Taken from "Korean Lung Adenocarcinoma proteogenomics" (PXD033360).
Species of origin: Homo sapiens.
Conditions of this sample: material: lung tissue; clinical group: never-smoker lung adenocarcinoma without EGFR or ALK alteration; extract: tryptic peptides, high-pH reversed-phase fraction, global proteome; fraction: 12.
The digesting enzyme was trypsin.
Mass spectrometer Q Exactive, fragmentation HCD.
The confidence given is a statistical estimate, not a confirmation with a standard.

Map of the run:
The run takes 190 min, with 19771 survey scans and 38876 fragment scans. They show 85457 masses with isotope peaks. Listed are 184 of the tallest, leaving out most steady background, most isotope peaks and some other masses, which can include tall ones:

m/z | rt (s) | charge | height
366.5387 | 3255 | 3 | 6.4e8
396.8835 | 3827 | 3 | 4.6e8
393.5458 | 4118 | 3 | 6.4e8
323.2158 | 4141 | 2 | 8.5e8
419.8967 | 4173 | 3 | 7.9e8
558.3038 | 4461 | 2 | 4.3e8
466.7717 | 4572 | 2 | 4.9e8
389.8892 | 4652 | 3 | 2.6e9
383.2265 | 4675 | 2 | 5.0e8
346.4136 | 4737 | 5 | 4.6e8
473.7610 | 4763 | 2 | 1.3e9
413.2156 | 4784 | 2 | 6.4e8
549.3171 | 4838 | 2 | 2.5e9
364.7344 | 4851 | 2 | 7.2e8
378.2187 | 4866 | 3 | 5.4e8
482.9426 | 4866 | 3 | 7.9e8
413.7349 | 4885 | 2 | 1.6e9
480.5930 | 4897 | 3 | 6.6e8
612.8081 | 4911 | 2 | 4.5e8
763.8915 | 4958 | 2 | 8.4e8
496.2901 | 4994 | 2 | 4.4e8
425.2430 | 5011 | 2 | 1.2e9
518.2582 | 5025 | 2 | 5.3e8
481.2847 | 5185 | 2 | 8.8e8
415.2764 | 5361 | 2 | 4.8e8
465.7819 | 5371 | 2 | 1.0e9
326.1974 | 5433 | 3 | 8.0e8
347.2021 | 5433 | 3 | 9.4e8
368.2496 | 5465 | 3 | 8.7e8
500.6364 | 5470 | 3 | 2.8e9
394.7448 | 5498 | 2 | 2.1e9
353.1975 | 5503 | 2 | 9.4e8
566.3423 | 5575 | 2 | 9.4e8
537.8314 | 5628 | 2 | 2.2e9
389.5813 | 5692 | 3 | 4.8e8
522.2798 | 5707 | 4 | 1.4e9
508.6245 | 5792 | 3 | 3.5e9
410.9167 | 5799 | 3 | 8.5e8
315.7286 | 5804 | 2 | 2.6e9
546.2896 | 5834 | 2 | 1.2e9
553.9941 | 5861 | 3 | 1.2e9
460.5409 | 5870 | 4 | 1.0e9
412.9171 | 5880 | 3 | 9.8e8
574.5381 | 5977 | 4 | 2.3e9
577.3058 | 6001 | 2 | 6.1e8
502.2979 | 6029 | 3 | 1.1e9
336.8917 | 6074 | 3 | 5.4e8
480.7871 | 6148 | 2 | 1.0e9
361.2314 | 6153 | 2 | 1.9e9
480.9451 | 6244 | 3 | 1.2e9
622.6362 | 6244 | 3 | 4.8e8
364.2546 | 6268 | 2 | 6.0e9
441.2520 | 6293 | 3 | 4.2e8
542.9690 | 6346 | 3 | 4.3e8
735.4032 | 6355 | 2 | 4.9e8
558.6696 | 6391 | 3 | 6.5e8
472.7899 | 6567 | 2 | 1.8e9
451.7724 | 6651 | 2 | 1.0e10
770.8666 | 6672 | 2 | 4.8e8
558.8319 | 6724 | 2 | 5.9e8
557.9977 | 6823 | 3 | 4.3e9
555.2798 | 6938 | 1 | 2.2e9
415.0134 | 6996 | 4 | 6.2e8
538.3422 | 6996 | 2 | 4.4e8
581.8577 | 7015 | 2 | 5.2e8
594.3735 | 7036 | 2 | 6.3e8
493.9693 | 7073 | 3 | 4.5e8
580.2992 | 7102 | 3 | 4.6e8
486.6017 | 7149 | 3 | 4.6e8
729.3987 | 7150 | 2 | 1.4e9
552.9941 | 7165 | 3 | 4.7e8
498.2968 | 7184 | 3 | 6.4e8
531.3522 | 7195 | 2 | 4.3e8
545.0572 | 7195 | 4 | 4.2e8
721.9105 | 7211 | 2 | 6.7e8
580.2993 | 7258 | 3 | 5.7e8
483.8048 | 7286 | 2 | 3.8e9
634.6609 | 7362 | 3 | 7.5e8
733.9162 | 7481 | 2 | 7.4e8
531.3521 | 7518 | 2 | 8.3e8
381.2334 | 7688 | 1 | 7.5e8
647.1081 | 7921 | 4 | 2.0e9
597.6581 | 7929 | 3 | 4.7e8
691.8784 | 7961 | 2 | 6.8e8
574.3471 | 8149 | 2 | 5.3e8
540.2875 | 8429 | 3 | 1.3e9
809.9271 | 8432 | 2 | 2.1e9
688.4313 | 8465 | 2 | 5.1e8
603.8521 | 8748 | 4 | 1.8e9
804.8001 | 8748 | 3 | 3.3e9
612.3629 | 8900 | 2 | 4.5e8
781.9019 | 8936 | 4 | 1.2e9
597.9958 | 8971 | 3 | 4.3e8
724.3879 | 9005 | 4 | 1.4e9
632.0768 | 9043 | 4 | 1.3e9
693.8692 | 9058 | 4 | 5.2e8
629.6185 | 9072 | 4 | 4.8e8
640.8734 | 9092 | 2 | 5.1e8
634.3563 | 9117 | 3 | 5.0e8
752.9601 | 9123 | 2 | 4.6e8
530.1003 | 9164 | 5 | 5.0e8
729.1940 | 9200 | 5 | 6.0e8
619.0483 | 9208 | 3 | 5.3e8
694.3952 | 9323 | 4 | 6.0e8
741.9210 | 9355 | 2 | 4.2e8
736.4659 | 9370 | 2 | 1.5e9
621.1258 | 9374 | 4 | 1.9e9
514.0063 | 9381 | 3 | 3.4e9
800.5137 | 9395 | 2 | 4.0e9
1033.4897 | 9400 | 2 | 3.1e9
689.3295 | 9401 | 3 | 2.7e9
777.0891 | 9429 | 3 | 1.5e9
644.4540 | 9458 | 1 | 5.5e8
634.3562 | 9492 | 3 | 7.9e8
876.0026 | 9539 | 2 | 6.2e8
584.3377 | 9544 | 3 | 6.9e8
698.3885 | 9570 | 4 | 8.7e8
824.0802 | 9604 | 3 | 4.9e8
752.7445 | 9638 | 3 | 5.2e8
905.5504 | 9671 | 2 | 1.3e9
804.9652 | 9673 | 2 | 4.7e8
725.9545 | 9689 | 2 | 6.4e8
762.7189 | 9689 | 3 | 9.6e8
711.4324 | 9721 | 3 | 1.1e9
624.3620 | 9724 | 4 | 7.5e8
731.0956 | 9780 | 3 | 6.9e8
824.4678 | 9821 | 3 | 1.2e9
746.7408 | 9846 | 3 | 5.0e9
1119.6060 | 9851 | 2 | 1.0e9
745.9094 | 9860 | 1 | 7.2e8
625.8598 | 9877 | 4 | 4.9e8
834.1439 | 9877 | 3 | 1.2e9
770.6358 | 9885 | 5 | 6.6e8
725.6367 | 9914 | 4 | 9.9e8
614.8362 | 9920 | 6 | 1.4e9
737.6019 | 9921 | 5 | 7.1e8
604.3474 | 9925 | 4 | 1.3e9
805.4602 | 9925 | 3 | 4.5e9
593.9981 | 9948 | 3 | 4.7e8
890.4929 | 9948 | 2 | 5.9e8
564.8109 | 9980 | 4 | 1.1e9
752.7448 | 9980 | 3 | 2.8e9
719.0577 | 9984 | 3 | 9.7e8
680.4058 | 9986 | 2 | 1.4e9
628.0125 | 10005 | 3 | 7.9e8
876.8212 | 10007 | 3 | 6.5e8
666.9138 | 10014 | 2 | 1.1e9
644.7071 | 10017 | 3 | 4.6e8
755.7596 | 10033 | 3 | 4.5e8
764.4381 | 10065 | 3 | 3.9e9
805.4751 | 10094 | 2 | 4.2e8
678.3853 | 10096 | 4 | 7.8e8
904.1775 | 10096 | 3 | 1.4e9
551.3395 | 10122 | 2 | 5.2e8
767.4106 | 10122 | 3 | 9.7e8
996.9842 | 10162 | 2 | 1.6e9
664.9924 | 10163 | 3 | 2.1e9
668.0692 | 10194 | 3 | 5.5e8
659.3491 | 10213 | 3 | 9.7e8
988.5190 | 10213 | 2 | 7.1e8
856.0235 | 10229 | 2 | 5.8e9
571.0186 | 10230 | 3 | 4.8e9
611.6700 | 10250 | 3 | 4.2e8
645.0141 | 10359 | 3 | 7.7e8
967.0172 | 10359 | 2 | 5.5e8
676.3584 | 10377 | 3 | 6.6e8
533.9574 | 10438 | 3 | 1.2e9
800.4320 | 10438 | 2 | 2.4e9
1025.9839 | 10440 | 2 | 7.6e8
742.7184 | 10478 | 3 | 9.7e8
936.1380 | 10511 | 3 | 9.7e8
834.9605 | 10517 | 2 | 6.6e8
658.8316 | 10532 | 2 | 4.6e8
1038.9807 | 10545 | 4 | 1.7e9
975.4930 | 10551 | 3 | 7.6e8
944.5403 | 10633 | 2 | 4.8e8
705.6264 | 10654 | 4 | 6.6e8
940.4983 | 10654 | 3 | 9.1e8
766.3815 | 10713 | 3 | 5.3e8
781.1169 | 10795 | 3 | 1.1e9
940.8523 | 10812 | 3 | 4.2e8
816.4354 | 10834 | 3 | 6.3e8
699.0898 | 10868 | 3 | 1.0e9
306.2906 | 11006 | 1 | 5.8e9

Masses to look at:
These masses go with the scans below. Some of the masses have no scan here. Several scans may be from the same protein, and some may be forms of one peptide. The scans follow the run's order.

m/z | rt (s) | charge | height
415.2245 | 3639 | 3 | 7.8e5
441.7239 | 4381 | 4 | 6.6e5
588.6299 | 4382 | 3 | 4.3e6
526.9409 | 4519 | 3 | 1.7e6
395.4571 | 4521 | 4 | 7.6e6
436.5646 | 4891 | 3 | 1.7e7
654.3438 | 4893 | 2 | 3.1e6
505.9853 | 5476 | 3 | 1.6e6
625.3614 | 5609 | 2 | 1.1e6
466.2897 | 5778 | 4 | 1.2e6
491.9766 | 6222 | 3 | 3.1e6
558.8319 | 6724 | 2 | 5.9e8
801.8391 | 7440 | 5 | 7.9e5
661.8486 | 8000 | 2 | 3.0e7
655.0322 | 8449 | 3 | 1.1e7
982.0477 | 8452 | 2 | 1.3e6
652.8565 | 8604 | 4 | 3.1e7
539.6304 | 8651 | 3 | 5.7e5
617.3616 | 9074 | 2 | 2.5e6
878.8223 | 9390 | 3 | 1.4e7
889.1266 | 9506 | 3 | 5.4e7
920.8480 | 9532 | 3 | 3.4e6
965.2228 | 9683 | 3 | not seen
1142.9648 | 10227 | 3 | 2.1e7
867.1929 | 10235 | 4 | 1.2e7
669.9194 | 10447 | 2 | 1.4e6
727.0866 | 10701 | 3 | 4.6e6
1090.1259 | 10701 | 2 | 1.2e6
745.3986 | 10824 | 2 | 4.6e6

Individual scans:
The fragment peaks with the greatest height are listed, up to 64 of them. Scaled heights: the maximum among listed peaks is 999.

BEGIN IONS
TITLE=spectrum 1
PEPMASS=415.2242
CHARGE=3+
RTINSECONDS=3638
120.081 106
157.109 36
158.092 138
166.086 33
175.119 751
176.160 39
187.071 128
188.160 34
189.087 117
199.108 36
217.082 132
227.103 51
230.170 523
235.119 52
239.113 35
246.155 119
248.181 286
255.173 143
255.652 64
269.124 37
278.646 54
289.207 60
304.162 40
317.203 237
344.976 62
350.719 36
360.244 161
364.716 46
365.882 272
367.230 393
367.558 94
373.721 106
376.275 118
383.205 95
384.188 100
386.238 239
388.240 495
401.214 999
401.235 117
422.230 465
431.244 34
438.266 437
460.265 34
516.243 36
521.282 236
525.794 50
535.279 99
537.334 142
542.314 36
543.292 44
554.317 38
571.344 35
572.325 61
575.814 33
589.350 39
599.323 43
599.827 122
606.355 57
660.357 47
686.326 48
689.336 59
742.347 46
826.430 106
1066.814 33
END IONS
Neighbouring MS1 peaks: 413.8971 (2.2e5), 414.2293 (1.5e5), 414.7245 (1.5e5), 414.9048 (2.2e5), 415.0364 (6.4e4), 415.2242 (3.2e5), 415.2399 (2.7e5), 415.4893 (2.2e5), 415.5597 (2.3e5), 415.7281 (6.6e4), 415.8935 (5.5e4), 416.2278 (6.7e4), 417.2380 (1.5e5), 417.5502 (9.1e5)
Putative peptide: [TMT6plex]-SAPSRDPER
Reliability: 99%
Ions assigned: 157.11 y1-H2O, 158.09 y1-NH3, 175.12 y1, 199.11 int. PE-CO, 227.10 int. PE, 230.17 intact tag, 289.21 a1, 304.16 y2, 317.20 b1, 360.24 a2, 364.72 b5^2, 383.21 y3-H2O, 384.19 y3-NH3, 388.24 b2, 401.21 y3, 422.23 b6^2, 516.24 y4, 535.28 b8^2, 554.32 b4-H2O, 572.33 b4, 742.35 y6-NH3, 826.43 b6-NH3

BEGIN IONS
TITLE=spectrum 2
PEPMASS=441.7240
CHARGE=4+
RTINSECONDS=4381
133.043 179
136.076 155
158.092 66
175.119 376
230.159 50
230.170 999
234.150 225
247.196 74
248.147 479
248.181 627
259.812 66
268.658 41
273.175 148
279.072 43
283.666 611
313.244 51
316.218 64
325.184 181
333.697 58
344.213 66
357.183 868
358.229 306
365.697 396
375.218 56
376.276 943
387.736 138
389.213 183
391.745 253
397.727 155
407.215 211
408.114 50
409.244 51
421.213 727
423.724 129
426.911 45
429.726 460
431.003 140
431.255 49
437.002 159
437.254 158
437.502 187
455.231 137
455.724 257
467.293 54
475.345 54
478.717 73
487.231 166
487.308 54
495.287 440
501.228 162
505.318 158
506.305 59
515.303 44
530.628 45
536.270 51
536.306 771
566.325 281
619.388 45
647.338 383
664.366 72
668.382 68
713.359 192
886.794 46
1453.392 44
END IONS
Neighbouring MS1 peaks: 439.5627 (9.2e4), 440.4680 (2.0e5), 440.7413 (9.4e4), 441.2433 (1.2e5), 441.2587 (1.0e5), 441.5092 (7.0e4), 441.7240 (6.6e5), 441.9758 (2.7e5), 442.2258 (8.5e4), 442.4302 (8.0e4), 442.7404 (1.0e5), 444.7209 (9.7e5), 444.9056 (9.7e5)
Putative peptide: [TMT6plex]-QHAM[Oxidation]QC[Carbamidomethyl]VQC[Carbamidomethyl]K[TMT6plex]
Reliability: 99%
Ions assigned: 133.04 immonium C(cam), 230.17 intact tag, 248.15 b2^2, 268.66 y2^2, 283.67 b3^2, 357.18 b4^2, 358.23 b1, 376.28 y1, 421.21 b5^2, 467.29 a2, 495.29 b2, 501.23 b6^2, 536.31 y2, 566.33 b3, 647.34 y3-NH3, 664.37 y3, 713.36 b4

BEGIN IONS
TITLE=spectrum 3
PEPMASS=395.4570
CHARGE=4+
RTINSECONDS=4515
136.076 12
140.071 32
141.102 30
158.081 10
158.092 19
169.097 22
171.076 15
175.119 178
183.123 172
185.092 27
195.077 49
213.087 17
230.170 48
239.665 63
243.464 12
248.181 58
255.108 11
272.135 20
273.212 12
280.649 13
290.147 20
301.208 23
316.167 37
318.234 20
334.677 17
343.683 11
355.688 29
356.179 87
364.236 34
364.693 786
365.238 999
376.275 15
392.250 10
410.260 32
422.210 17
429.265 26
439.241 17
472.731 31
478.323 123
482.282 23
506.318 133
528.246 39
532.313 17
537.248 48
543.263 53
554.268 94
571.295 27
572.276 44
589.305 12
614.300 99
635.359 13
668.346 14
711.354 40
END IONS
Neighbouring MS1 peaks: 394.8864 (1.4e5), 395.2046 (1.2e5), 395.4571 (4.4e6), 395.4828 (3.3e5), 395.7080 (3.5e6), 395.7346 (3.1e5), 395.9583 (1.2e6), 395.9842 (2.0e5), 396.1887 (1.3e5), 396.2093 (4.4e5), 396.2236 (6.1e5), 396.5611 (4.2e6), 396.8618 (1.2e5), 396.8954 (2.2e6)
Putative peptide: [TMT6plex]-YIETDPANRDR
Reliability: 99%
Ions assigned: 136.08 immonium Y, 141.10 int. PA-CO, 158.09 y1-NH3, 169.10 int. PA, 175.12 y1, 185.09 int. DP-CO, 213.09 int. DP, 230.17 intact tag, 243.46 y6^3, 272.14 y2-H2O, 280.65 y4^2, 290.15 y2, 316.17 y5^2, 355.69 y6-H2O^2, 356.18 y6-NH3^2, 364.69 y6^2, 365.24 a1, 422.21 y7^2, 439.24 int. PANR, 472.73 y8^2, 478.32 a2, 506.32 b2, 528.25 y9-H2O^2, 537.25 y9^2, 543.26 y4-NH3, 554.27 int. PANRD, 614.30 y5-NH3, 635.36 b3, 711.35 y6-NH3

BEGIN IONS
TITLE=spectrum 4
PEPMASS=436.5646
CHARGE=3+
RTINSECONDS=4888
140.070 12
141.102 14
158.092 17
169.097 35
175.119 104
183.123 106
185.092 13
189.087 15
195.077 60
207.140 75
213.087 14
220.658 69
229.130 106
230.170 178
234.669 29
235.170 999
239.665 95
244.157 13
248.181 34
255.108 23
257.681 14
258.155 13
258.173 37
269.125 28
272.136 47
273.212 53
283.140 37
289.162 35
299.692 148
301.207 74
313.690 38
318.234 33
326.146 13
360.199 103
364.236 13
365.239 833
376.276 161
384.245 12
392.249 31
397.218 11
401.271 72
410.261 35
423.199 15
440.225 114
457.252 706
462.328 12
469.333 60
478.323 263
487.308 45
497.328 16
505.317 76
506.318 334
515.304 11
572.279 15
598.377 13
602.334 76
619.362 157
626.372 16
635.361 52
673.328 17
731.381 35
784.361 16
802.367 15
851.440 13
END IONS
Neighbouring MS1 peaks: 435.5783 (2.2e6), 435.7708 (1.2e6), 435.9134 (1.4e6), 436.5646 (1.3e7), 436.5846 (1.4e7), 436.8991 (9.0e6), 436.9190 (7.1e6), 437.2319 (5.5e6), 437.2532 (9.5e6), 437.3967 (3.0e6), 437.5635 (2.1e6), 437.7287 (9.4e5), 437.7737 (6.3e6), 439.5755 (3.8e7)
Relative to scan 3, this peptide measures about 271.13 Da lighter. Recurring here: scan 3's b2, b3 and y1. Moved by the same mass, divided by the ion's charge: scan 3's y6^2 to 229.13 (y4^2 here).
Putative peptide: [TMT6plex]-YIETDPANR
Reliability: 99%
Ions assigned: 141.10 int. PA-CO, 158.09 y1-NH3, 169.10 int. PA, 175.12 y1, 185.09 int. DP-CO, 213.09 int. DP, 229.13 y4^2, 230.17 intact tag, 272.14 y2-NH3, 283.14 int. PAN, 289.16 y2, 360.20 y3, 365.24 a1, 440.23 y4-NH3, 457.25 y4, 478.32 a2, 506.32 b2, 572.28 y5, 635.36 b3, 673.33 y6, 784.36 y7-H2O, 802.37 y7, 851.44 b5

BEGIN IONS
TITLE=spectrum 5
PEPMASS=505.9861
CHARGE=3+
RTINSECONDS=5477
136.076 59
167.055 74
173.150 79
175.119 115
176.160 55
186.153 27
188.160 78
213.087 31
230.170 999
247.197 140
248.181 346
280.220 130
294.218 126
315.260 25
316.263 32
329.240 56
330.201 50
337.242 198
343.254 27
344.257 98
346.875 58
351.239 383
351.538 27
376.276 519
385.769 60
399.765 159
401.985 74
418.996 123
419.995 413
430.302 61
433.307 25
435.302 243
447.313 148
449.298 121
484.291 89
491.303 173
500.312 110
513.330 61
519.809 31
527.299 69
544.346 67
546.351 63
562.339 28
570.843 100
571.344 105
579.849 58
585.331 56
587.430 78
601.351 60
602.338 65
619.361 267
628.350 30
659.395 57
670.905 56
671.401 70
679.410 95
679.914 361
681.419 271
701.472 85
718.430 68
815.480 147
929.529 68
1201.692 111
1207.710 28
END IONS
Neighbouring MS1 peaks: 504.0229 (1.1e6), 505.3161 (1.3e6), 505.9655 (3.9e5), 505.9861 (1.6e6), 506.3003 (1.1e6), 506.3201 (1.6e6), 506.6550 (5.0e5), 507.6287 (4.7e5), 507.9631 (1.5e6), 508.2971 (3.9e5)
Putative peptide: [TMT6plex]-K[TMT6plex]NPVQDK[TMT6plex]
Reliability: 99%
Ions assigned: 230.17 intact tag, 294.22 b1^2, 351.24 b2^2, 376.28 y1, 399.77 b3^2, 449.30 b4^2, 491.30 y2, 500.31 precursor-NH3^3, 513.33 b5^2, 570.84 b6^2, 571.34 b6^2 13C, 587.43 b1, 601.35 y3-H2O, 602.34 y3-NH3, 619.36 y3, 701.47 b2, 718.43 y4, 815.48 y5, 929.53 y6

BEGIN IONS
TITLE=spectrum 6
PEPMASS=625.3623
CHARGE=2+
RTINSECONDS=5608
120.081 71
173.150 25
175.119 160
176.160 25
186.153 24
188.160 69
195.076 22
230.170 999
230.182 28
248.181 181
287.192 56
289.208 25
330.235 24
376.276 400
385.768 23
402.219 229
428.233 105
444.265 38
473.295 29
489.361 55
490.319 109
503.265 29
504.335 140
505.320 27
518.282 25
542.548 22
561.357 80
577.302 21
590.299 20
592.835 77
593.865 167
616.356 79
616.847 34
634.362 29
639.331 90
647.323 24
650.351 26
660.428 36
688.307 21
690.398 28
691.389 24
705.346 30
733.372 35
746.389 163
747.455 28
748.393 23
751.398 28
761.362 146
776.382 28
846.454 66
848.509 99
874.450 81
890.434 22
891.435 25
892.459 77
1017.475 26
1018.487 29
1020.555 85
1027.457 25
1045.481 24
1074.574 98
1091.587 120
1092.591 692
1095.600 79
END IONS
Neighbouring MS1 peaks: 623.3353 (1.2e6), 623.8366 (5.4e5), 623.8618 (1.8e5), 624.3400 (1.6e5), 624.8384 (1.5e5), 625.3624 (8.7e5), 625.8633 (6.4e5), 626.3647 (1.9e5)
Putative peptide: [TMT6plex]-GDTSGNLK[TMT6plex]
Reliability: 99%
Ions assigned: 230.17 intact tag, 287.19 b1, 376.28 y1, 402.22 b2, 489.36 y2, 503.27 b3, 590.30 b4, 616.36 precursor-H2O^2, 616.85 precursor-NH3^2, 647.32 b5, 660.43 y4, 733.37 a6, 747.46 y5, 761.36 b6, 846.45 a7, 848.51 y6, 874.45 b7

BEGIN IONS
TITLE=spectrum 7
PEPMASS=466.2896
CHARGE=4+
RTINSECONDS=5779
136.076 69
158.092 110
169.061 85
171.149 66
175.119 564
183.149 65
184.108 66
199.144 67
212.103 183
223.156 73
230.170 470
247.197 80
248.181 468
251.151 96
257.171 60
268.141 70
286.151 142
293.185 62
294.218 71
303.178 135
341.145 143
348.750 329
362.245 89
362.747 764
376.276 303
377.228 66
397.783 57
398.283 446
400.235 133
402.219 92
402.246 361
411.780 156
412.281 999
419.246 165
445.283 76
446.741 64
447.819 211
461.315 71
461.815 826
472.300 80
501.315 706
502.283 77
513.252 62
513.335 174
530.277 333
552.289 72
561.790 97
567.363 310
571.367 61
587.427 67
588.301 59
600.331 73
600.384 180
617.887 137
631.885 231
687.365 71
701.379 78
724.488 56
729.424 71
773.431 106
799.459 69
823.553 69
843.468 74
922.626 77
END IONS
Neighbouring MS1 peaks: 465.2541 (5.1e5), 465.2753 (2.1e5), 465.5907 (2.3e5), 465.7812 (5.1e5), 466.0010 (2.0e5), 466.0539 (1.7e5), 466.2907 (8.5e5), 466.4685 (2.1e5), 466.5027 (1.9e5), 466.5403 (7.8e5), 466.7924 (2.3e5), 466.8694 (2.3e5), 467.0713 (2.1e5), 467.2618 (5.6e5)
Putative peptide: [TMT6plex]-K[TMT6plex]HVVPNEVVVQR
Reliability: 99%
Ions assigned: 158.09 y1-NH3, 171.15 int. VV-CO, 175.12 y1, 184.11 int. PN-CO, 199.14 int. VV, 212.10 int. PN, 230.17 intact tag, 286.15 y2-NH3, 294.22 b1^2, 303.18 y2, 341.15 int. PNE, 362.75 b2^2, 402.25 y3, 412.28 b3^2, 461.82 b4^2, 501.32 y4, 567.36 b6^2, 587.43 b1, 600.38 y5, 631.89 b7^2, 724.49 b2, 729.42 y6, 823.55 b3, 843.47 y7, 922.63 b4

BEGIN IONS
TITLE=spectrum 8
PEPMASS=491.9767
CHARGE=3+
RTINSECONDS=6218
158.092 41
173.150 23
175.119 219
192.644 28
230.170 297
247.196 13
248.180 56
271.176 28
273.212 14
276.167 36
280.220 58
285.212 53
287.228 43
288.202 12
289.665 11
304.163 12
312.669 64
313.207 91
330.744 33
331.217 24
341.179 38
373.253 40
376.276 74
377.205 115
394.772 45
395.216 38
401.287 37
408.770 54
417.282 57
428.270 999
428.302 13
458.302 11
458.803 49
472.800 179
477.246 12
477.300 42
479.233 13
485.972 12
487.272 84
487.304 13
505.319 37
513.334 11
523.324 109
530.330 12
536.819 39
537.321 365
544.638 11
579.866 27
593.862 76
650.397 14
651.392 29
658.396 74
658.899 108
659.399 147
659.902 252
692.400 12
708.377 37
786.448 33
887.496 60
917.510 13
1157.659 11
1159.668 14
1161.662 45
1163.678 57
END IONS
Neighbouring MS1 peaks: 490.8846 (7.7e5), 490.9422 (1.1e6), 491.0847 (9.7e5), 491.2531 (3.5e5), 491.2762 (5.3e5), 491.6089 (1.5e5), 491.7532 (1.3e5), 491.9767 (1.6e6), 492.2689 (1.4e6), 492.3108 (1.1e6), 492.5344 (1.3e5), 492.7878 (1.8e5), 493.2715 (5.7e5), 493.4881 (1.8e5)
Putative peptide: [TMT6plex]-K[TMT6plex]TGAQELLR
Reliability: 99%
Ions assigned: 158.09 y1-NH3, 175.12 y1, 230.17 intact tag, 271.18 y2-NH3, 288.20 y2, 373.25 b3^2, 401.29 y3, 408.77 b4^2, 472.80 b5^2, 485.97 precursor-H2O^3, 530.33 y4, 537.32 b6^2, 593.86 b7^2, 786.45 y7, 887.50 y8

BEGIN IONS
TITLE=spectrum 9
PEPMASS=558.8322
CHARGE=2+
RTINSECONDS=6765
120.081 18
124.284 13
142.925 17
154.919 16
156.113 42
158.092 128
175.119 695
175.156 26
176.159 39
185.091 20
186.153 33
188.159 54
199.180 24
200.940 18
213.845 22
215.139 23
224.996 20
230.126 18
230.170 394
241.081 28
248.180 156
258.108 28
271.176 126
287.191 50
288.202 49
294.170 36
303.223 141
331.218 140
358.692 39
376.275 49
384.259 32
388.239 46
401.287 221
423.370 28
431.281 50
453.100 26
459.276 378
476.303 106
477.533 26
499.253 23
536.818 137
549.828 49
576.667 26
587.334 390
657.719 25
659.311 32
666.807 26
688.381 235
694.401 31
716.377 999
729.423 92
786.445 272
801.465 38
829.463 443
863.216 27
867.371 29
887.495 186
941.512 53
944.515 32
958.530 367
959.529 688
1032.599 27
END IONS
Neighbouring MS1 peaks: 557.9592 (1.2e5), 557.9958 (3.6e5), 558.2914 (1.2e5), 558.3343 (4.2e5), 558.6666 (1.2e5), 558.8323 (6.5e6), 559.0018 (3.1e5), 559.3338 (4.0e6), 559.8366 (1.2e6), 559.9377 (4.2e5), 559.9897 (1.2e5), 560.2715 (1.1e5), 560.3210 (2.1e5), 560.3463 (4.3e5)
Compared with scan 8, the neutral mass is about 357.26 Da lighter. Shared peaks include scan 8's y1, y2, y3 and y7.
Putative peptide: [TMT6plex]-TGAQELLR
Reliability: 99%
Ions assigned: 158.09 y1-NH3, 175.12 y1, 230.17 intact tag, 258.11 int. QE, 271.18 y2-NH3, 288.20 y2, 303.22 a1, 331.22 b1, 384.26 y3-NH3, 388.24 b2, 401.29 y3, 431.28 a3, 459.28 b3, 549.83 precursor-H2O^2, 587.33 b4, 688.38 a5, 716.38 b5, 729.42 y6, 786.45 y7, 801.47 a6, 829.46 b6

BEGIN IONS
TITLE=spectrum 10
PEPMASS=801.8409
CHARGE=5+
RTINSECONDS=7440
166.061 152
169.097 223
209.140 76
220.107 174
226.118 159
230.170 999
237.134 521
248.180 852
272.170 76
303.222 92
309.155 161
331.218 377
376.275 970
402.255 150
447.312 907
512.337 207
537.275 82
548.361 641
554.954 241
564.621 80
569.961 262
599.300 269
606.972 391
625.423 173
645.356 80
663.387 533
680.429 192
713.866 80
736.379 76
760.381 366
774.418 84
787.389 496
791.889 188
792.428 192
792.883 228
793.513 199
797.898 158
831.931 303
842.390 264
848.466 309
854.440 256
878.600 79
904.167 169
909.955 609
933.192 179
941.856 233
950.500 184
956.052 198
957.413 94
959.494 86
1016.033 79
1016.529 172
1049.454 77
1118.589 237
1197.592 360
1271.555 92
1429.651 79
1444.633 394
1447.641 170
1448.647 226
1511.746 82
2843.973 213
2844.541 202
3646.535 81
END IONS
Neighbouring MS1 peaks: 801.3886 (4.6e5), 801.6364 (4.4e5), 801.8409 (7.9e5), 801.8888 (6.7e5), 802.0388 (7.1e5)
Putative peptide: [TMT6plex]-VHVSEEGTEPEAM[Oxidation]LQVLGPK[TMT6plex]PALPAGTEDTAK[TMT6plex]
Reliability: 90%
Ions assigned: 226.12 int. PAG, 230.17 intact tag, 376.28 y1, 447.31 y2, 512.34 int. GPK[TMT6plex], 548.36 y3, 599.30 b9^2, 625.42 int. LGPK[TMT6plex], 663.39 y4, 774.42 y5-H2O, 792.43 y5, 950.50 y7, 956.05 y15^2, 1118.59 y9, 1197.59 b9

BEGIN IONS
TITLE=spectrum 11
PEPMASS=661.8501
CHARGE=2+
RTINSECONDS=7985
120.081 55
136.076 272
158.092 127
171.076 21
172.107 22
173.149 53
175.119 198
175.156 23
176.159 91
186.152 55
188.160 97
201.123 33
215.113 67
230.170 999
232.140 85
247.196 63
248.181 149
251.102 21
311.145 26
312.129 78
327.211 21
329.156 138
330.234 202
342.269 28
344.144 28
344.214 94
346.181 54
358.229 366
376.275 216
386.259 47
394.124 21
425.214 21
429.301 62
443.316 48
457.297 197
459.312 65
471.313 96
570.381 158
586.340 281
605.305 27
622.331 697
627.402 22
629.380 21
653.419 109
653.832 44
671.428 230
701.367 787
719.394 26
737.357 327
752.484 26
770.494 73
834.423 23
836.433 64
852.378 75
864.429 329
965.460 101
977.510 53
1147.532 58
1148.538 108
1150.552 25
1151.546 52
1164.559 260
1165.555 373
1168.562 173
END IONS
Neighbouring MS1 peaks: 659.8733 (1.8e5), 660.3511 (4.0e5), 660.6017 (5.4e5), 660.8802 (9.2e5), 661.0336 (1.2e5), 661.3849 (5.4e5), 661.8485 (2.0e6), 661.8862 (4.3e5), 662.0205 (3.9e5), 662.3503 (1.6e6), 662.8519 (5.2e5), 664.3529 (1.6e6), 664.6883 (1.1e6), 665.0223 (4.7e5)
Putative peptide: [TMT6plex]-QLDDYLNGR
Reliability: 99%
Ions assigned: 136.08 immonium Y, 158.09 y1-NH3, 175.12 y1, 215.11 y2-NH3, 230.17 intact tag, 232.14 y2, 329.16 y3-NH3, 330.23 a1, 344.14 int. LDD, 346.18 y3, 358.23 b1, 394.12 int. DDY, 443.32 a2, 471.31 b2, 586.34 b3, 605.31 y5-NH3, 622.33 y5, 701.37 b4, 737.36 y6, 836.43 a5, 852.38 y7, 864.43 b5, 965.46 y8, 977.51 b6

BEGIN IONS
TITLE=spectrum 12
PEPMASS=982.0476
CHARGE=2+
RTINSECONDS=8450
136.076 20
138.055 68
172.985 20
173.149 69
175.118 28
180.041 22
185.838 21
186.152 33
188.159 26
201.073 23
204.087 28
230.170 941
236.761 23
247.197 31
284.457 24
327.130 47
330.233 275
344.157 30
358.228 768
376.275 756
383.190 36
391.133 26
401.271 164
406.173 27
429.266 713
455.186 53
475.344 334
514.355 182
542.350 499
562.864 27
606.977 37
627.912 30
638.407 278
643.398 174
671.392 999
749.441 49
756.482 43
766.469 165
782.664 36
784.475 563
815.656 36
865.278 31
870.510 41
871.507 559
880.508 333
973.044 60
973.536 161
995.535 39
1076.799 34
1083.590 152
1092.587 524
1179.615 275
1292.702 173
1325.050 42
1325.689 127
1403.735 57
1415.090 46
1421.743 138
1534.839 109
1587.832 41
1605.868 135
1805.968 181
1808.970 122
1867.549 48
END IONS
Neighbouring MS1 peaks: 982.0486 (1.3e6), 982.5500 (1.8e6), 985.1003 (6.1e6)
Putative peptide: [TMT6plex]-QAIELSPDNQYVK[TMT6plex]
Reliability: 99%
Ions assigned: 136.08 immonium Y, 230.17 intact tag, 327.13 int. PDN, 330.23 a1, 358.23 b1, 376.28 y1, 401.27 a2, 406.17 int. NQY, 429.27 b2, 455.19 int. PDNQ, 475.34 y2, 514.36 a3, 542.35 b3, 638.41 y3, 643.40 a4, 671.39 b4, 749.44 y4-NH3, 756.48 a5, 766.47 y4, 784.48 b5, 871.51 b6, 880.51 y5, 973.04 precursor-H2O^2, 973.54 precursor-NH3^2, 995.54 y6, 1083.59 b8, 1092.59 y7, 1179.62 y8, 1292.70 y9, 1325.69 b10, 1403.74 y10-H2O, 1421.74 y10, 1534.84 y11, 1587.83 b12, 1605.87 y12

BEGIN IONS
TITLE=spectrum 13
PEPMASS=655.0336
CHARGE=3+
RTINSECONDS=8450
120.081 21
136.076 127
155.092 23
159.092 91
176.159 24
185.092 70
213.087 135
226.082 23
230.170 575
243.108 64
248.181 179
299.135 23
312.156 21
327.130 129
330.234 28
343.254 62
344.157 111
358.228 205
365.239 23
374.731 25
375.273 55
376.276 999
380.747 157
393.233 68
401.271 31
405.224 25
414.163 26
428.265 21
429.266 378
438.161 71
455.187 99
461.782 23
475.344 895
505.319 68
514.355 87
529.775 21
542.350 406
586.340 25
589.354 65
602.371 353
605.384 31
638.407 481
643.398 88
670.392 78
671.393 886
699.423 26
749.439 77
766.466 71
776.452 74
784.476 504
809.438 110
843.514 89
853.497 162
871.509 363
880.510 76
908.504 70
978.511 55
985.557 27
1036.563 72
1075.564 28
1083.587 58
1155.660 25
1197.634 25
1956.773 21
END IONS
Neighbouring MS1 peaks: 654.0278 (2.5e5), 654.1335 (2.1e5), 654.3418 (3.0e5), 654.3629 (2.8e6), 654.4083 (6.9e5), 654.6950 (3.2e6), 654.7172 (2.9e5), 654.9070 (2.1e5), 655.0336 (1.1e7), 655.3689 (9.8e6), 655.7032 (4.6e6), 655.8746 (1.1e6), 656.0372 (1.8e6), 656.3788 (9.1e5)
The same neutral mass as scan 12, at another charge and at about the same time. Shared peaks include scan 12's b5, b6, b8, y1, y2, y3, y4 and y5.
Putative peptide: [TMT6plex]-QAIELSPDNQYVK[TMT6plex]
Reliability: 99%
Ions assigned: 136.08 immonium Y, 185.09 int. SP, 213.09 int. PD, 230.17 intact tag, 243.11 int. NQ, 327.13 int. PDN, 330.23 a1, 358.23 b1, 376.28 y1, 401.27 a2, 414.16 int. SPDN, 429.27 b2, 455.19 int. PDNQ, 475.34 y2, 514.36 a3, 542.35 b3, 638.41 y3, 643.40 a4, 671.39 b4, 749.44 y4-NH3, 766.47 y4, 784.48 b5, 843.51 a6, 853.50 b6-H2O, 871.51 b6, 880.51 y5, 978.51 y6-NH3, 1075.56 y7-NH3, 1083.59 b8, 1197.63 b9

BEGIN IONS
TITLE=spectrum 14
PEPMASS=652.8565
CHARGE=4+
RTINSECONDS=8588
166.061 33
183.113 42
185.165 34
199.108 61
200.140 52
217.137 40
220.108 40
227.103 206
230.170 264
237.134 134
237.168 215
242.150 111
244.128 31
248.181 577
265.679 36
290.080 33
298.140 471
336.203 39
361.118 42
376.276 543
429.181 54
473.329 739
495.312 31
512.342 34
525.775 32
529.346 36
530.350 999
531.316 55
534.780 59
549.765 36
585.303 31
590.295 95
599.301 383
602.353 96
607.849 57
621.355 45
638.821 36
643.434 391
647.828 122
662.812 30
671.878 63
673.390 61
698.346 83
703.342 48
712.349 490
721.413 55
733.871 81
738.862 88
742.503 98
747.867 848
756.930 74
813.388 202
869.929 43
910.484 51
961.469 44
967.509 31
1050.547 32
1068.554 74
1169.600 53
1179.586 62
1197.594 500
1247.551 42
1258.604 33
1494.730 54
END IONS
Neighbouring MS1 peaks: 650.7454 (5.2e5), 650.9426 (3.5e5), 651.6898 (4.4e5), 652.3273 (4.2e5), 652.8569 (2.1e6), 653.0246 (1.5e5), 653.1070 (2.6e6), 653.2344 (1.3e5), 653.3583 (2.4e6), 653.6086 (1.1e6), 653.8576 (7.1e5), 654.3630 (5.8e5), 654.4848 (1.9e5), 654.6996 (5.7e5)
Relative to scan 10, the neutral mass is about 1396.77 Da lighter. The peaks in common include scan 10's b9, b9^2 and y1.
Putative peptide: [TMT6plex]-VHVSEEGTEPEAMLQVLGPK[TMT6plex]
Reliability: 99%
Ions assigned: 199.11 int. EP-CO, 227.10 int. EP, 230.17 intact tag, 237.13 int. HV, 237.17 y2^2, 242.15 int. LQ, 265.68 y3^2, 298.14 int. PEA, 376.28 y1, 429.18 int. PEAM, 473.33 y2, 512.34 y3-H2O, 525.78 b8-H2O^2, 530.35 y3, 534.78 b8^2, 590.30 b9-H2O^2, 599.30 b9^2, 638.82 b10-H2O^2, 643.43 y4, 647.83 b10^2, 703.34 b11-H2O^2, 712.35 b11^2, 738.86 b12-H2O^2, 742.50 y5, 747.87 b12^2, 813.39 b13^2, 869.93 b14^2, 910.48 b6, 967.51 b7, 1050.55 b8-H2O, 1068.55 b8, 1169.60 a9, 1179.59 b9-H2O, 1197.59 b9, 1494.73 b12

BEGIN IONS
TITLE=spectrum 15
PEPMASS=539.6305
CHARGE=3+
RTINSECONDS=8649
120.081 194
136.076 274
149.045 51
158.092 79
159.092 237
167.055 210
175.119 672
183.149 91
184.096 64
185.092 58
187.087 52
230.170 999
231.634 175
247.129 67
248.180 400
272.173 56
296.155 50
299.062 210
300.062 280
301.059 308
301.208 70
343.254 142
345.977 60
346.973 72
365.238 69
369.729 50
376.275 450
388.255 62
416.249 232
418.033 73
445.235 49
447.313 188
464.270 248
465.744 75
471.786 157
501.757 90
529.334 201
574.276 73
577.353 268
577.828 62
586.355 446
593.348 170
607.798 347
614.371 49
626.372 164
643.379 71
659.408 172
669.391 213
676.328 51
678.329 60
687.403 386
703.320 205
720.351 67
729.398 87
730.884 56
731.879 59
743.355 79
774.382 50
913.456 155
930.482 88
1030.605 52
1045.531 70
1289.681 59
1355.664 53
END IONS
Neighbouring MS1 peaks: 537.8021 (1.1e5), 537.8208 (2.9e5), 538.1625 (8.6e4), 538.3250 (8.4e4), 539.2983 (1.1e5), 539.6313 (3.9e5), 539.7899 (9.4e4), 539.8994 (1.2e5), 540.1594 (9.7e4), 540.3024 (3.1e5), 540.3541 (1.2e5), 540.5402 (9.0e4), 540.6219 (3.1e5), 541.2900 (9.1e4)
Putative peptide: [TMT6plex]-WLGTPIEEMRR
Reliability: 99%
Ions assigned: 158.09 y1-NH3, 159.09 immonium W, 175.12 y1, 230.17 intact tag, 231.63 y3^2, 296.16 y4^2, 388.26 a1, 416.25 b1, 445.24 y3-NH3, 465.74 y7^2, 529.33 b2, 574.28 y4-NH3, 586.36 b3, 659.41 a4, 669.39 b4-H2O, 687.40 b4, 703.32 y5-NH3, 720.35 y5, 913.46 y7-NH3, 930.48 y7

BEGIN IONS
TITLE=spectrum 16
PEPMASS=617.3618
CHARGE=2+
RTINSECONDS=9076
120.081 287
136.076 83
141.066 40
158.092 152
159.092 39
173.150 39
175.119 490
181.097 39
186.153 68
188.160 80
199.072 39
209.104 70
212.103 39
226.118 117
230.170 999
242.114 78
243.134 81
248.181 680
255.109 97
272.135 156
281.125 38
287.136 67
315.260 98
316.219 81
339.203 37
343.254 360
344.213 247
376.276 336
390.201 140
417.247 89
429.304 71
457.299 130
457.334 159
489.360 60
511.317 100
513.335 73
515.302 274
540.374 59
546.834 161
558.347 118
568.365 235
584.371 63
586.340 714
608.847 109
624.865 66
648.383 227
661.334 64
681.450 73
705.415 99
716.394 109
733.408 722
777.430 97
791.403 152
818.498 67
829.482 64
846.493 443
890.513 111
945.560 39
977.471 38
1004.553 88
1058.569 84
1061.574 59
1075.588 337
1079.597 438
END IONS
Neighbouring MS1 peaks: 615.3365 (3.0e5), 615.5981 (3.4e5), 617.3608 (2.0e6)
Putative peptide: [TMT6plex]-NLEFLVNR
Reliability: 99%
Ions assigned: 120.08 immonium F, 158.09 y1-NH3, 175.12 y1, 230.17 intact tag, 243.13 int. LE, 272.14 y2-NH3, 316.22 a1, 344.21 b1, 390.20 int. LEF, 429.30 a2, 457.30 b2, 558.35 a3, 586.34 b3, 608.85 precursor-NH3^2, 648.38 y5, 705.42 a4, 733.41 b4, 777.43 y6, 818.50 a5, 846.49 b5, 890.51 y7, 945.56 b6

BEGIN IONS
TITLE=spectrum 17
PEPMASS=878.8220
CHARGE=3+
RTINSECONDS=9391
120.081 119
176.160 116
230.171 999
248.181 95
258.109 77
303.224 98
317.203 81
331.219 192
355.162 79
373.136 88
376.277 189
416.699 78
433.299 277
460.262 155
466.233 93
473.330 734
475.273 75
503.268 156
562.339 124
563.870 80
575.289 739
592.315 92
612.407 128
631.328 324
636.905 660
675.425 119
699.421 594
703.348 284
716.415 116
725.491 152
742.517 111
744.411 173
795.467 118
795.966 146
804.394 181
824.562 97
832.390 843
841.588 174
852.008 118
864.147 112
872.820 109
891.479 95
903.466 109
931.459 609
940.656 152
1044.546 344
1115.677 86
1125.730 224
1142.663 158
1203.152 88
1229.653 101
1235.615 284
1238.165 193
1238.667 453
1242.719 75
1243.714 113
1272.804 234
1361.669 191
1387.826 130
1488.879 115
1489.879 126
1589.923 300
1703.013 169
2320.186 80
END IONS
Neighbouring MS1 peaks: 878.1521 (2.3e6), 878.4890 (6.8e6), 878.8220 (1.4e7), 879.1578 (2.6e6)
Putative peptide: [TMT6plex]-TEDQEVITTDFGQVVLRPK[TMT6plex] at M+1
Reliability: 99%
Ions assigned: 120.08 immonium F, 230.17 intact tag, 258.11 int. QE, 303.22 a1, 331.22 b1, 373.14 int. EDQ, 376.28 y1, 460.26 b2, 473.33 y2, 575.29 b3, 612.41 y3-NH3, 636.91 y9^2, 703.35 b4, 725.49 y4-NH3, 742.52 y4, 795.47 y12^2, 795.97 y12^2 13C, 804.39 a5, 824.56 y5-NH3, 832.39 b5, 841.59 y5, 852.01 y13^2, 872.82 precursor-NH3^3, 903.47 a6, 931.46 b6, 940.66 y6, 1044.55 b7, 1125.73 y8, 1272.80 y9, 1361.67 b10, 1387.83 y10, 1488.88 y11, 1489.88 y11 13C, 1589.92 y12, 1703.01 y13

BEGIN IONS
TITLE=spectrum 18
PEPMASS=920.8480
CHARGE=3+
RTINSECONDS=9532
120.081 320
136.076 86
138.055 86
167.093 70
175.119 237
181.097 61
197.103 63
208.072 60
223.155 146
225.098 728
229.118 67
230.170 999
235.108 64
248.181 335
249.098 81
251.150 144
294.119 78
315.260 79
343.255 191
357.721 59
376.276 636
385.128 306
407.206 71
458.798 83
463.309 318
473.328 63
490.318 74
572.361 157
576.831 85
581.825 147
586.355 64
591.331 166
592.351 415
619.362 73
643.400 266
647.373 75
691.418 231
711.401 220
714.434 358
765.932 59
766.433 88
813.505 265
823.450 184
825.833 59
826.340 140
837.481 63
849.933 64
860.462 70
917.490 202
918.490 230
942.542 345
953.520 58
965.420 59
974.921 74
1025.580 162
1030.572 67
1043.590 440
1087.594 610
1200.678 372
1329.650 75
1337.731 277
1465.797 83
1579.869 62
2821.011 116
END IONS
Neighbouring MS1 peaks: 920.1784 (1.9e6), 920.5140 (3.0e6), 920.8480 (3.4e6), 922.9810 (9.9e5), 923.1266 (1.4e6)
Putative peptide: [TMT6plex]-LTQAAVETHLQHLGIGGELIMAAR at M+2
Reliability: 99%
Ions assigned: 175.12 y1, 230.17 intact tag, 315.26 a1, 343.26 b1, 572.36 b3, 581.83 b9-H2O^2, 643.40 b4, 647.37 b10^2, 711.40 b11^2, 714.43 b5, 813.51 b6, 860.46 y8, 917.49 y9, 918.49 y9 13C, 942.54 b7, 1025.58 b8-H2O, 1030.57 y10, 1043.59 b8, 1087.59 y11, 1200.68 y12, 1337.73 y13, 1465.80 y14

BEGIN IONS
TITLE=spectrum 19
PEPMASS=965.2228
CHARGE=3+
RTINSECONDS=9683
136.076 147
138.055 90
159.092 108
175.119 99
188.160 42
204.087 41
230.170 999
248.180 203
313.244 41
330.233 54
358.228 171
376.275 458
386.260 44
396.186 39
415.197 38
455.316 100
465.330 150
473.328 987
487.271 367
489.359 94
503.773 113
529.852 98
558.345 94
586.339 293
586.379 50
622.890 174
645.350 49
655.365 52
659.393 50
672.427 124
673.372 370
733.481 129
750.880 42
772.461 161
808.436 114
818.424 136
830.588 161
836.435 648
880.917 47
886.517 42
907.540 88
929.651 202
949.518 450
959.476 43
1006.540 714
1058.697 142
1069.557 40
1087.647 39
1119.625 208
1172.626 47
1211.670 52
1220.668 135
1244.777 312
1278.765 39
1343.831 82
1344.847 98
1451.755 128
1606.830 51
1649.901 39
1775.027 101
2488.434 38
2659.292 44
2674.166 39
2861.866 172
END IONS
Putative peptide: [TMT6plex]-QEVSYIGITSSGVVWEVK[TMT6plex]PK[TMT6plex]
Reliability: 99%
Ions assigned: 136.08 immonium Y, 159.09 immonium W, 230.17 intact tag, 330.23 a1, 358.23 b1, 376.28 y1, 415.20 int. VWE, 455.32 y2-H2O, 465.33 y4^2, 473.33 y2, 487.27 b2, 529.85 y5^2, 558.35 a3, 586.34 b3, 586.38 int. EVK[TMT6plex], 622.89 y6^2, 655.37 b4-H2O, 672.43 y7^2, 673.37 b4, 808.44 a5, 818.42 b5-H2O, 830.59 y3, 836.44 b5, 929.65 y4, 949.52 b6, 1006.54 b7, 1058.70 y5, 1119.63 b8, 1220.67 b9, 1244.78 y6, 1451.76 b12, 1649.90 b14

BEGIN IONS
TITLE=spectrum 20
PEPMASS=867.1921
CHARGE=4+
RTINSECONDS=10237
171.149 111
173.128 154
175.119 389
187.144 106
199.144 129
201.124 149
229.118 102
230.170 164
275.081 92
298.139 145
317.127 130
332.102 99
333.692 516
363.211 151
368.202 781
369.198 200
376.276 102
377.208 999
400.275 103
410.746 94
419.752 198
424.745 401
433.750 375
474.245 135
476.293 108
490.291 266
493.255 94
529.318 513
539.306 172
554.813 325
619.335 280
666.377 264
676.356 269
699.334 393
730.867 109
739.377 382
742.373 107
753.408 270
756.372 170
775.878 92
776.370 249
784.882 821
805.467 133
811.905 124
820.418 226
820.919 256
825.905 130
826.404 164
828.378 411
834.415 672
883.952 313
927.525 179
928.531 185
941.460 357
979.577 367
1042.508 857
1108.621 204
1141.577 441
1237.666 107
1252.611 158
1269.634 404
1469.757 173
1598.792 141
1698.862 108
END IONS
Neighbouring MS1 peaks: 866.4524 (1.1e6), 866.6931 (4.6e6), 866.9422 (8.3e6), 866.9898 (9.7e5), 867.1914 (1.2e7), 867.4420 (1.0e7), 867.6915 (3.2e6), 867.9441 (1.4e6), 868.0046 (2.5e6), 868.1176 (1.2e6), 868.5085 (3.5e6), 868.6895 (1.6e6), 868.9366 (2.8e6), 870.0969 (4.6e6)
Putative peptide: [TMT6plex]-GIEHSLIEENC[Carbamidomethyl]GVVVESIQVTLEC[Carbamidomethyl]GLGHR at M+2
Reliability: 99%
Ions assigned: 171.15 int. VV-CO, 173.13 int. SL-CO, 175.12 y1, 199.14 int. VV, 201.12 int. SL, 229.12 int. VE, 230.17 intact tag, 275.08 int. NC[Carbamidomethyl], 317.13 int. C[Carbamidomethyl]GV, 332.10 int. NC[Carbamidomethyl]G, 333.69 b4^2, 368.20 b5-H2O^2, 369.20 y3, 377.21 b5^2, 400.28 b2, 424.75 b6-H2O^2, 433.75 b6^2, 490.29 b7^2, 529.32 b3, 539.31 y5, 554.81 b8^2, 619.34 b9^2, 666.38 b4, 676.36 b10^2, 699.33 y6, 753.41 b5, 756.37 b11^2, 775.88 b12-H2O^2, 776.37 b12-NH3^2, 784.88 b12^2, 825.91 b13-NH3^2, 826.40 b13-NH3^2 13C, 828.38 y7, 834.42 b13^2, 883.95 b14^2, 941.46 y8, 979.58 b7, 1042.51 y9, 1108.62 b8, 1141.58 y10, 1237.67 b9, 1252.61 y11-NH3, 1269.63 y11, 1469.76 y13, 1598.79 y14

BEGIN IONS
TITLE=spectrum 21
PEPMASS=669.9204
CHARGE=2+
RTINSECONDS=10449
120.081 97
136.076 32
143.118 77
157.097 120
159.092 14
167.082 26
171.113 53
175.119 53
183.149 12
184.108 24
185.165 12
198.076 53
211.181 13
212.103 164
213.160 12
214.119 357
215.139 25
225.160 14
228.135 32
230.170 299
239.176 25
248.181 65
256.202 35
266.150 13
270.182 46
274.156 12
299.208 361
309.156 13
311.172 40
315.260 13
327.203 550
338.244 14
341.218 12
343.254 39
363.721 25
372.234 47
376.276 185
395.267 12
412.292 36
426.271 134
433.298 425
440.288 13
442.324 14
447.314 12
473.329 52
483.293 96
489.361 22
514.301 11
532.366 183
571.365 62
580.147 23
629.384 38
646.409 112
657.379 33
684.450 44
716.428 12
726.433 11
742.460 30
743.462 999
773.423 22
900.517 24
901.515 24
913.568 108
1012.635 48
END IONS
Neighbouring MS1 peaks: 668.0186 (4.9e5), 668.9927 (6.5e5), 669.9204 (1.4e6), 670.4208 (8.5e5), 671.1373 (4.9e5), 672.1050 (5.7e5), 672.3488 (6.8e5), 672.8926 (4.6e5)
Putative peptide: unidentified

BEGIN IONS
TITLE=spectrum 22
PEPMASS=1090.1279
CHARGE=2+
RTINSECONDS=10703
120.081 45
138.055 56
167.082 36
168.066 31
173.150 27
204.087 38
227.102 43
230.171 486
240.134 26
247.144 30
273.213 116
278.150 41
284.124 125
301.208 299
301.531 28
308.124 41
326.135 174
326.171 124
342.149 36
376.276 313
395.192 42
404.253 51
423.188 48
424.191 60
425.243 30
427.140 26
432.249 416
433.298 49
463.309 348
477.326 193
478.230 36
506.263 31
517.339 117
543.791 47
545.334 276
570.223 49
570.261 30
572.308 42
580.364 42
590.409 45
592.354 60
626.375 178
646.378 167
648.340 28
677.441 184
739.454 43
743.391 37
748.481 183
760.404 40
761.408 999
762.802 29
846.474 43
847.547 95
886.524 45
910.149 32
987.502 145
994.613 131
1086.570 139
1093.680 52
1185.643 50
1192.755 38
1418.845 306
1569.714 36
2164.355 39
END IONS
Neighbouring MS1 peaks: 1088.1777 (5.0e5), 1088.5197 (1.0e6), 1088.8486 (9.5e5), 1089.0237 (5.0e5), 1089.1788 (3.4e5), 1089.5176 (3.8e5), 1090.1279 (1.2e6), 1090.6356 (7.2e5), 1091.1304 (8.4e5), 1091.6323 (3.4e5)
Putative peptide: [TMT6plex]-AMITDPEVVFVASLTK[TMT6plex]
Reliability: 99%
Ions assigned: 120.08 immonium F, 227.10 int. PE, 230.17 intact tag, 247.14 int. VF, 273.21 a1, 301.21 b1, 326.17 int. PEV, 376.28 y1, 404.25 a2, 425.24 int. PEVV, 432.25 b2, 477.33 y2, 517.34 a3, 545.33 b3, 572.31 int. PEVVF, 590.41 y3, 646.38 b4, 677.44 y4, 743.39 b5-H2O, 748.48 y5, 761.41 b5, 847.55 y6, 987.50 b7, 994.61 y7, 1086.57 b8, 1093.68 y8, 1185.64 b9, 1192.76 y9, 1418.85 y11

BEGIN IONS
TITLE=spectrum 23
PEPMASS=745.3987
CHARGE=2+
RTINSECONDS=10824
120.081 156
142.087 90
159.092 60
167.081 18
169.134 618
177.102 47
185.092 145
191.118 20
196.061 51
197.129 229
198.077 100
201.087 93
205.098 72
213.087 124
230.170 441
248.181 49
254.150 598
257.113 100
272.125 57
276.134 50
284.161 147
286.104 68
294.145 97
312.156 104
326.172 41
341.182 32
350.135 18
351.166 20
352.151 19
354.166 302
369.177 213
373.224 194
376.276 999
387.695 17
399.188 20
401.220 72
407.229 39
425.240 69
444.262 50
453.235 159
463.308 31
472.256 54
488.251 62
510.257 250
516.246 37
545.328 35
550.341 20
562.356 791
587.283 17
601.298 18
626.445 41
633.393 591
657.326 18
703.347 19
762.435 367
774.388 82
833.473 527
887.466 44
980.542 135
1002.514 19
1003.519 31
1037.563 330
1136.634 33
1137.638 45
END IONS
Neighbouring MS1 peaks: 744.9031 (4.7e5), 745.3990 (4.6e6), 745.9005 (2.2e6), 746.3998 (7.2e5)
Putative peptide: [Acetyl]-VDPVGFAEAWK[TMT6plex]
Reliability: 99%
Ions assigned: 120.08 immonium F, 142.09 b1, 159.09 immonium W, 169.13 int. PV-CO, 177.10 int. GF-CO, 185.09 int. DP-CO, 197.13 int. PV, 201.09 int. AE, 205.10 int. GF, 213.09 int. DP, 230.17 intact tag, 254.15 int. PVG, 257.11 b2, 272.13 int. AEA, 276.13 int. GFA, 312.16 int. DPV, 326.17 a3, 354.17 b3, 369.18 int. DPVG, 376.28 y1, 401.22 int. PVGF, 425.24 a4, 453.24 b4, 472.26 int. PVGFA, 510.26 b5, 545.33 y2-NH3, 562.36 y2, 601.30 int. PVGFAE, 633.39 y3, 657.33 b6, 762.44 y4, 833.47 y5, 980.54 y6, 1037.56 y7, 1136.63 y8, 1137.64 y8 13C

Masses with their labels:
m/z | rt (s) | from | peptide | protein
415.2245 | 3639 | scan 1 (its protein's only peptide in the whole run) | [TMT6plex]-SAPSRDPER | MARCHF7 (rests on one peptide)
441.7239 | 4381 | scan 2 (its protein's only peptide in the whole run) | [TMT6plex]-QHAM[Oxidation]QC[Carbamidomethyl]VQC[Carbamidomethyl]K[TMT6plex] | FHL2 (rests on one peptide)
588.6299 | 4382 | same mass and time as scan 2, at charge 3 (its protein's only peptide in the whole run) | [TMT6plex]-QHAM[Oxidation]QC[Carbamidomethyl]VQC[Carbamidomethyl]K[TMT6plex] | FHL2 (rests on one peptide)
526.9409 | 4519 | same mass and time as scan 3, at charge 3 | [TMT6plex]-YIETDPANRDR | GSN
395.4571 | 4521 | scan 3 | [TMT6plex]-YIETDPANRDR | GSN
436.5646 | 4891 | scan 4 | [TMT6plex]-YIETDPANR | GSN
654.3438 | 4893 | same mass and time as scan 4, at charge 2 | [TMT6plex]-YIETDPANR | GSN
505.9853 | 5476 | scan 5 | [TMT6plex]-K[TMT6plex]NPVQDK[TMT6plex] | VPS13C
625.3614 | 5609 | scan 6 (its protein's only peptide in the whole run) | [TMT6plex]-GDTSGNLK[TMT6plex] | ANXA13 (rests on one peptide)
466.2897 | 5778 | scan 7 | [TMT6plex]-K[TMT6plex]HVVPNEVVVQR | GSN
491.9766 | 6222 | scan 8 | [TMT6plex]-K[TMT6plex]TGAQELLR | GSN
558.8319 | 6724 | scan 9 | [TMT6plex]-TGAQELLR | GSN
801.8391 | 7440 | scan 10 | [TMT6plex]-VHVSEEGTEPEAM[Oxidation]LQVLGPK[TMT6plex]PALPAGTEDTAK[TMT6plex] | GSN
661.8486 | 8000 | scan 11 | [TMT6plex]-QLDDYLNGR | GSN
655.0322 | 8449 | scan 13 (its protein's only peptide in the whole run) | [TMT6plex]-QAIELSPDNQYVK[TMT6plex] | IFIT3 (rests on one peptide)
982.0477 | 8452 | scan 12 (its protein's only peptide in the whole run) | [TMT6plex]-QAIELSPDNQYVK[TMT6plex] | IFIT3 (rests on one peptide)
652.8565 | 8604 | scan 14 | [TMT6plex]-VHVSEEGTEPEAMLQVLGPK[TMT6plex] | GSN
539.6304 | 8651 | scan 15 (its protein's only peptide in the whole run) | [TMT6plex]-WLGTPIEEMRR | PARG (rests on one peptide)
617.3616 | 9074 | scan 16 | [TMT6plex]-NLEFLVNR | VPS13C
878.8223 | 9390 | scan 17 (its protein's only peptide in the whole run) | [TMT6plex]-TEDQEVITTDFGQVVLRPK[TMT6plex] at M+1 | KIAA1217 (rests on one peptide)
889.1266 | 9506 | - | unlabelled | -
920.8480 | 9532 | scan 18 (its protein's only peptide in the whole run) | [TMT6plex]-LTQAAVETHLQHLGIGGELIMAAR at M+2 | COQ8A (rests on one peptide)
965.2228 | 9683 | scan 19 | [TMT6plex]-QEVSYIGITSSGVVWEVK[TMT6plex]PK[TMT6plex] | VPS13C
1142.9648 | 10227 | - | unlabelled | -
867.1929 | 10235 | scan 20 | [TMT6plex]-GIEHSLIEENC[Carbamidomethyl]GVVVESIQVTLEC[Carbamidomethyl]GLGHR at M+2 | VPS13C
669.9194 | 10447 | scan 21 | unlabelled | -
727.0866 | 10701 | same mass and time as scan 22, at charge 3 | [TMT6plex]-AMITDPEVVFVASLTK[TMT6plex] | VPS13C
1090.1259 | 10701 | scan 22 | [TMT6plex]-AMITDPEVVFVASLTK[TMT6plex] | VPS13C
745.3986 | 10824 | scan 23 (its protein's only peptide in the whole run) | [Acetyl]-VDPVGFAEAWK[TMT6plex] | BCR (rests on one peptide)

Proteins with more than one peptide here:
- Scans 3, 4, 7, 8, 9, 10, 11 and 14: 8 peptides of Gelsolin (GSN, P06396). These scans cover residues 134-142, 177-188, 258-289, 615-623 and 730-740 of its 782 residues.
- Scans 5, 16, 19, 20 and 22: 5 peptides of Intermembrane lipid transfer protein VPS13C (VPS13C, Q709C8). These scans cover residues 1322-1329, 2107-2122, 2266-2294, 2357-2363 and 3105-3124 of its 3753 residues.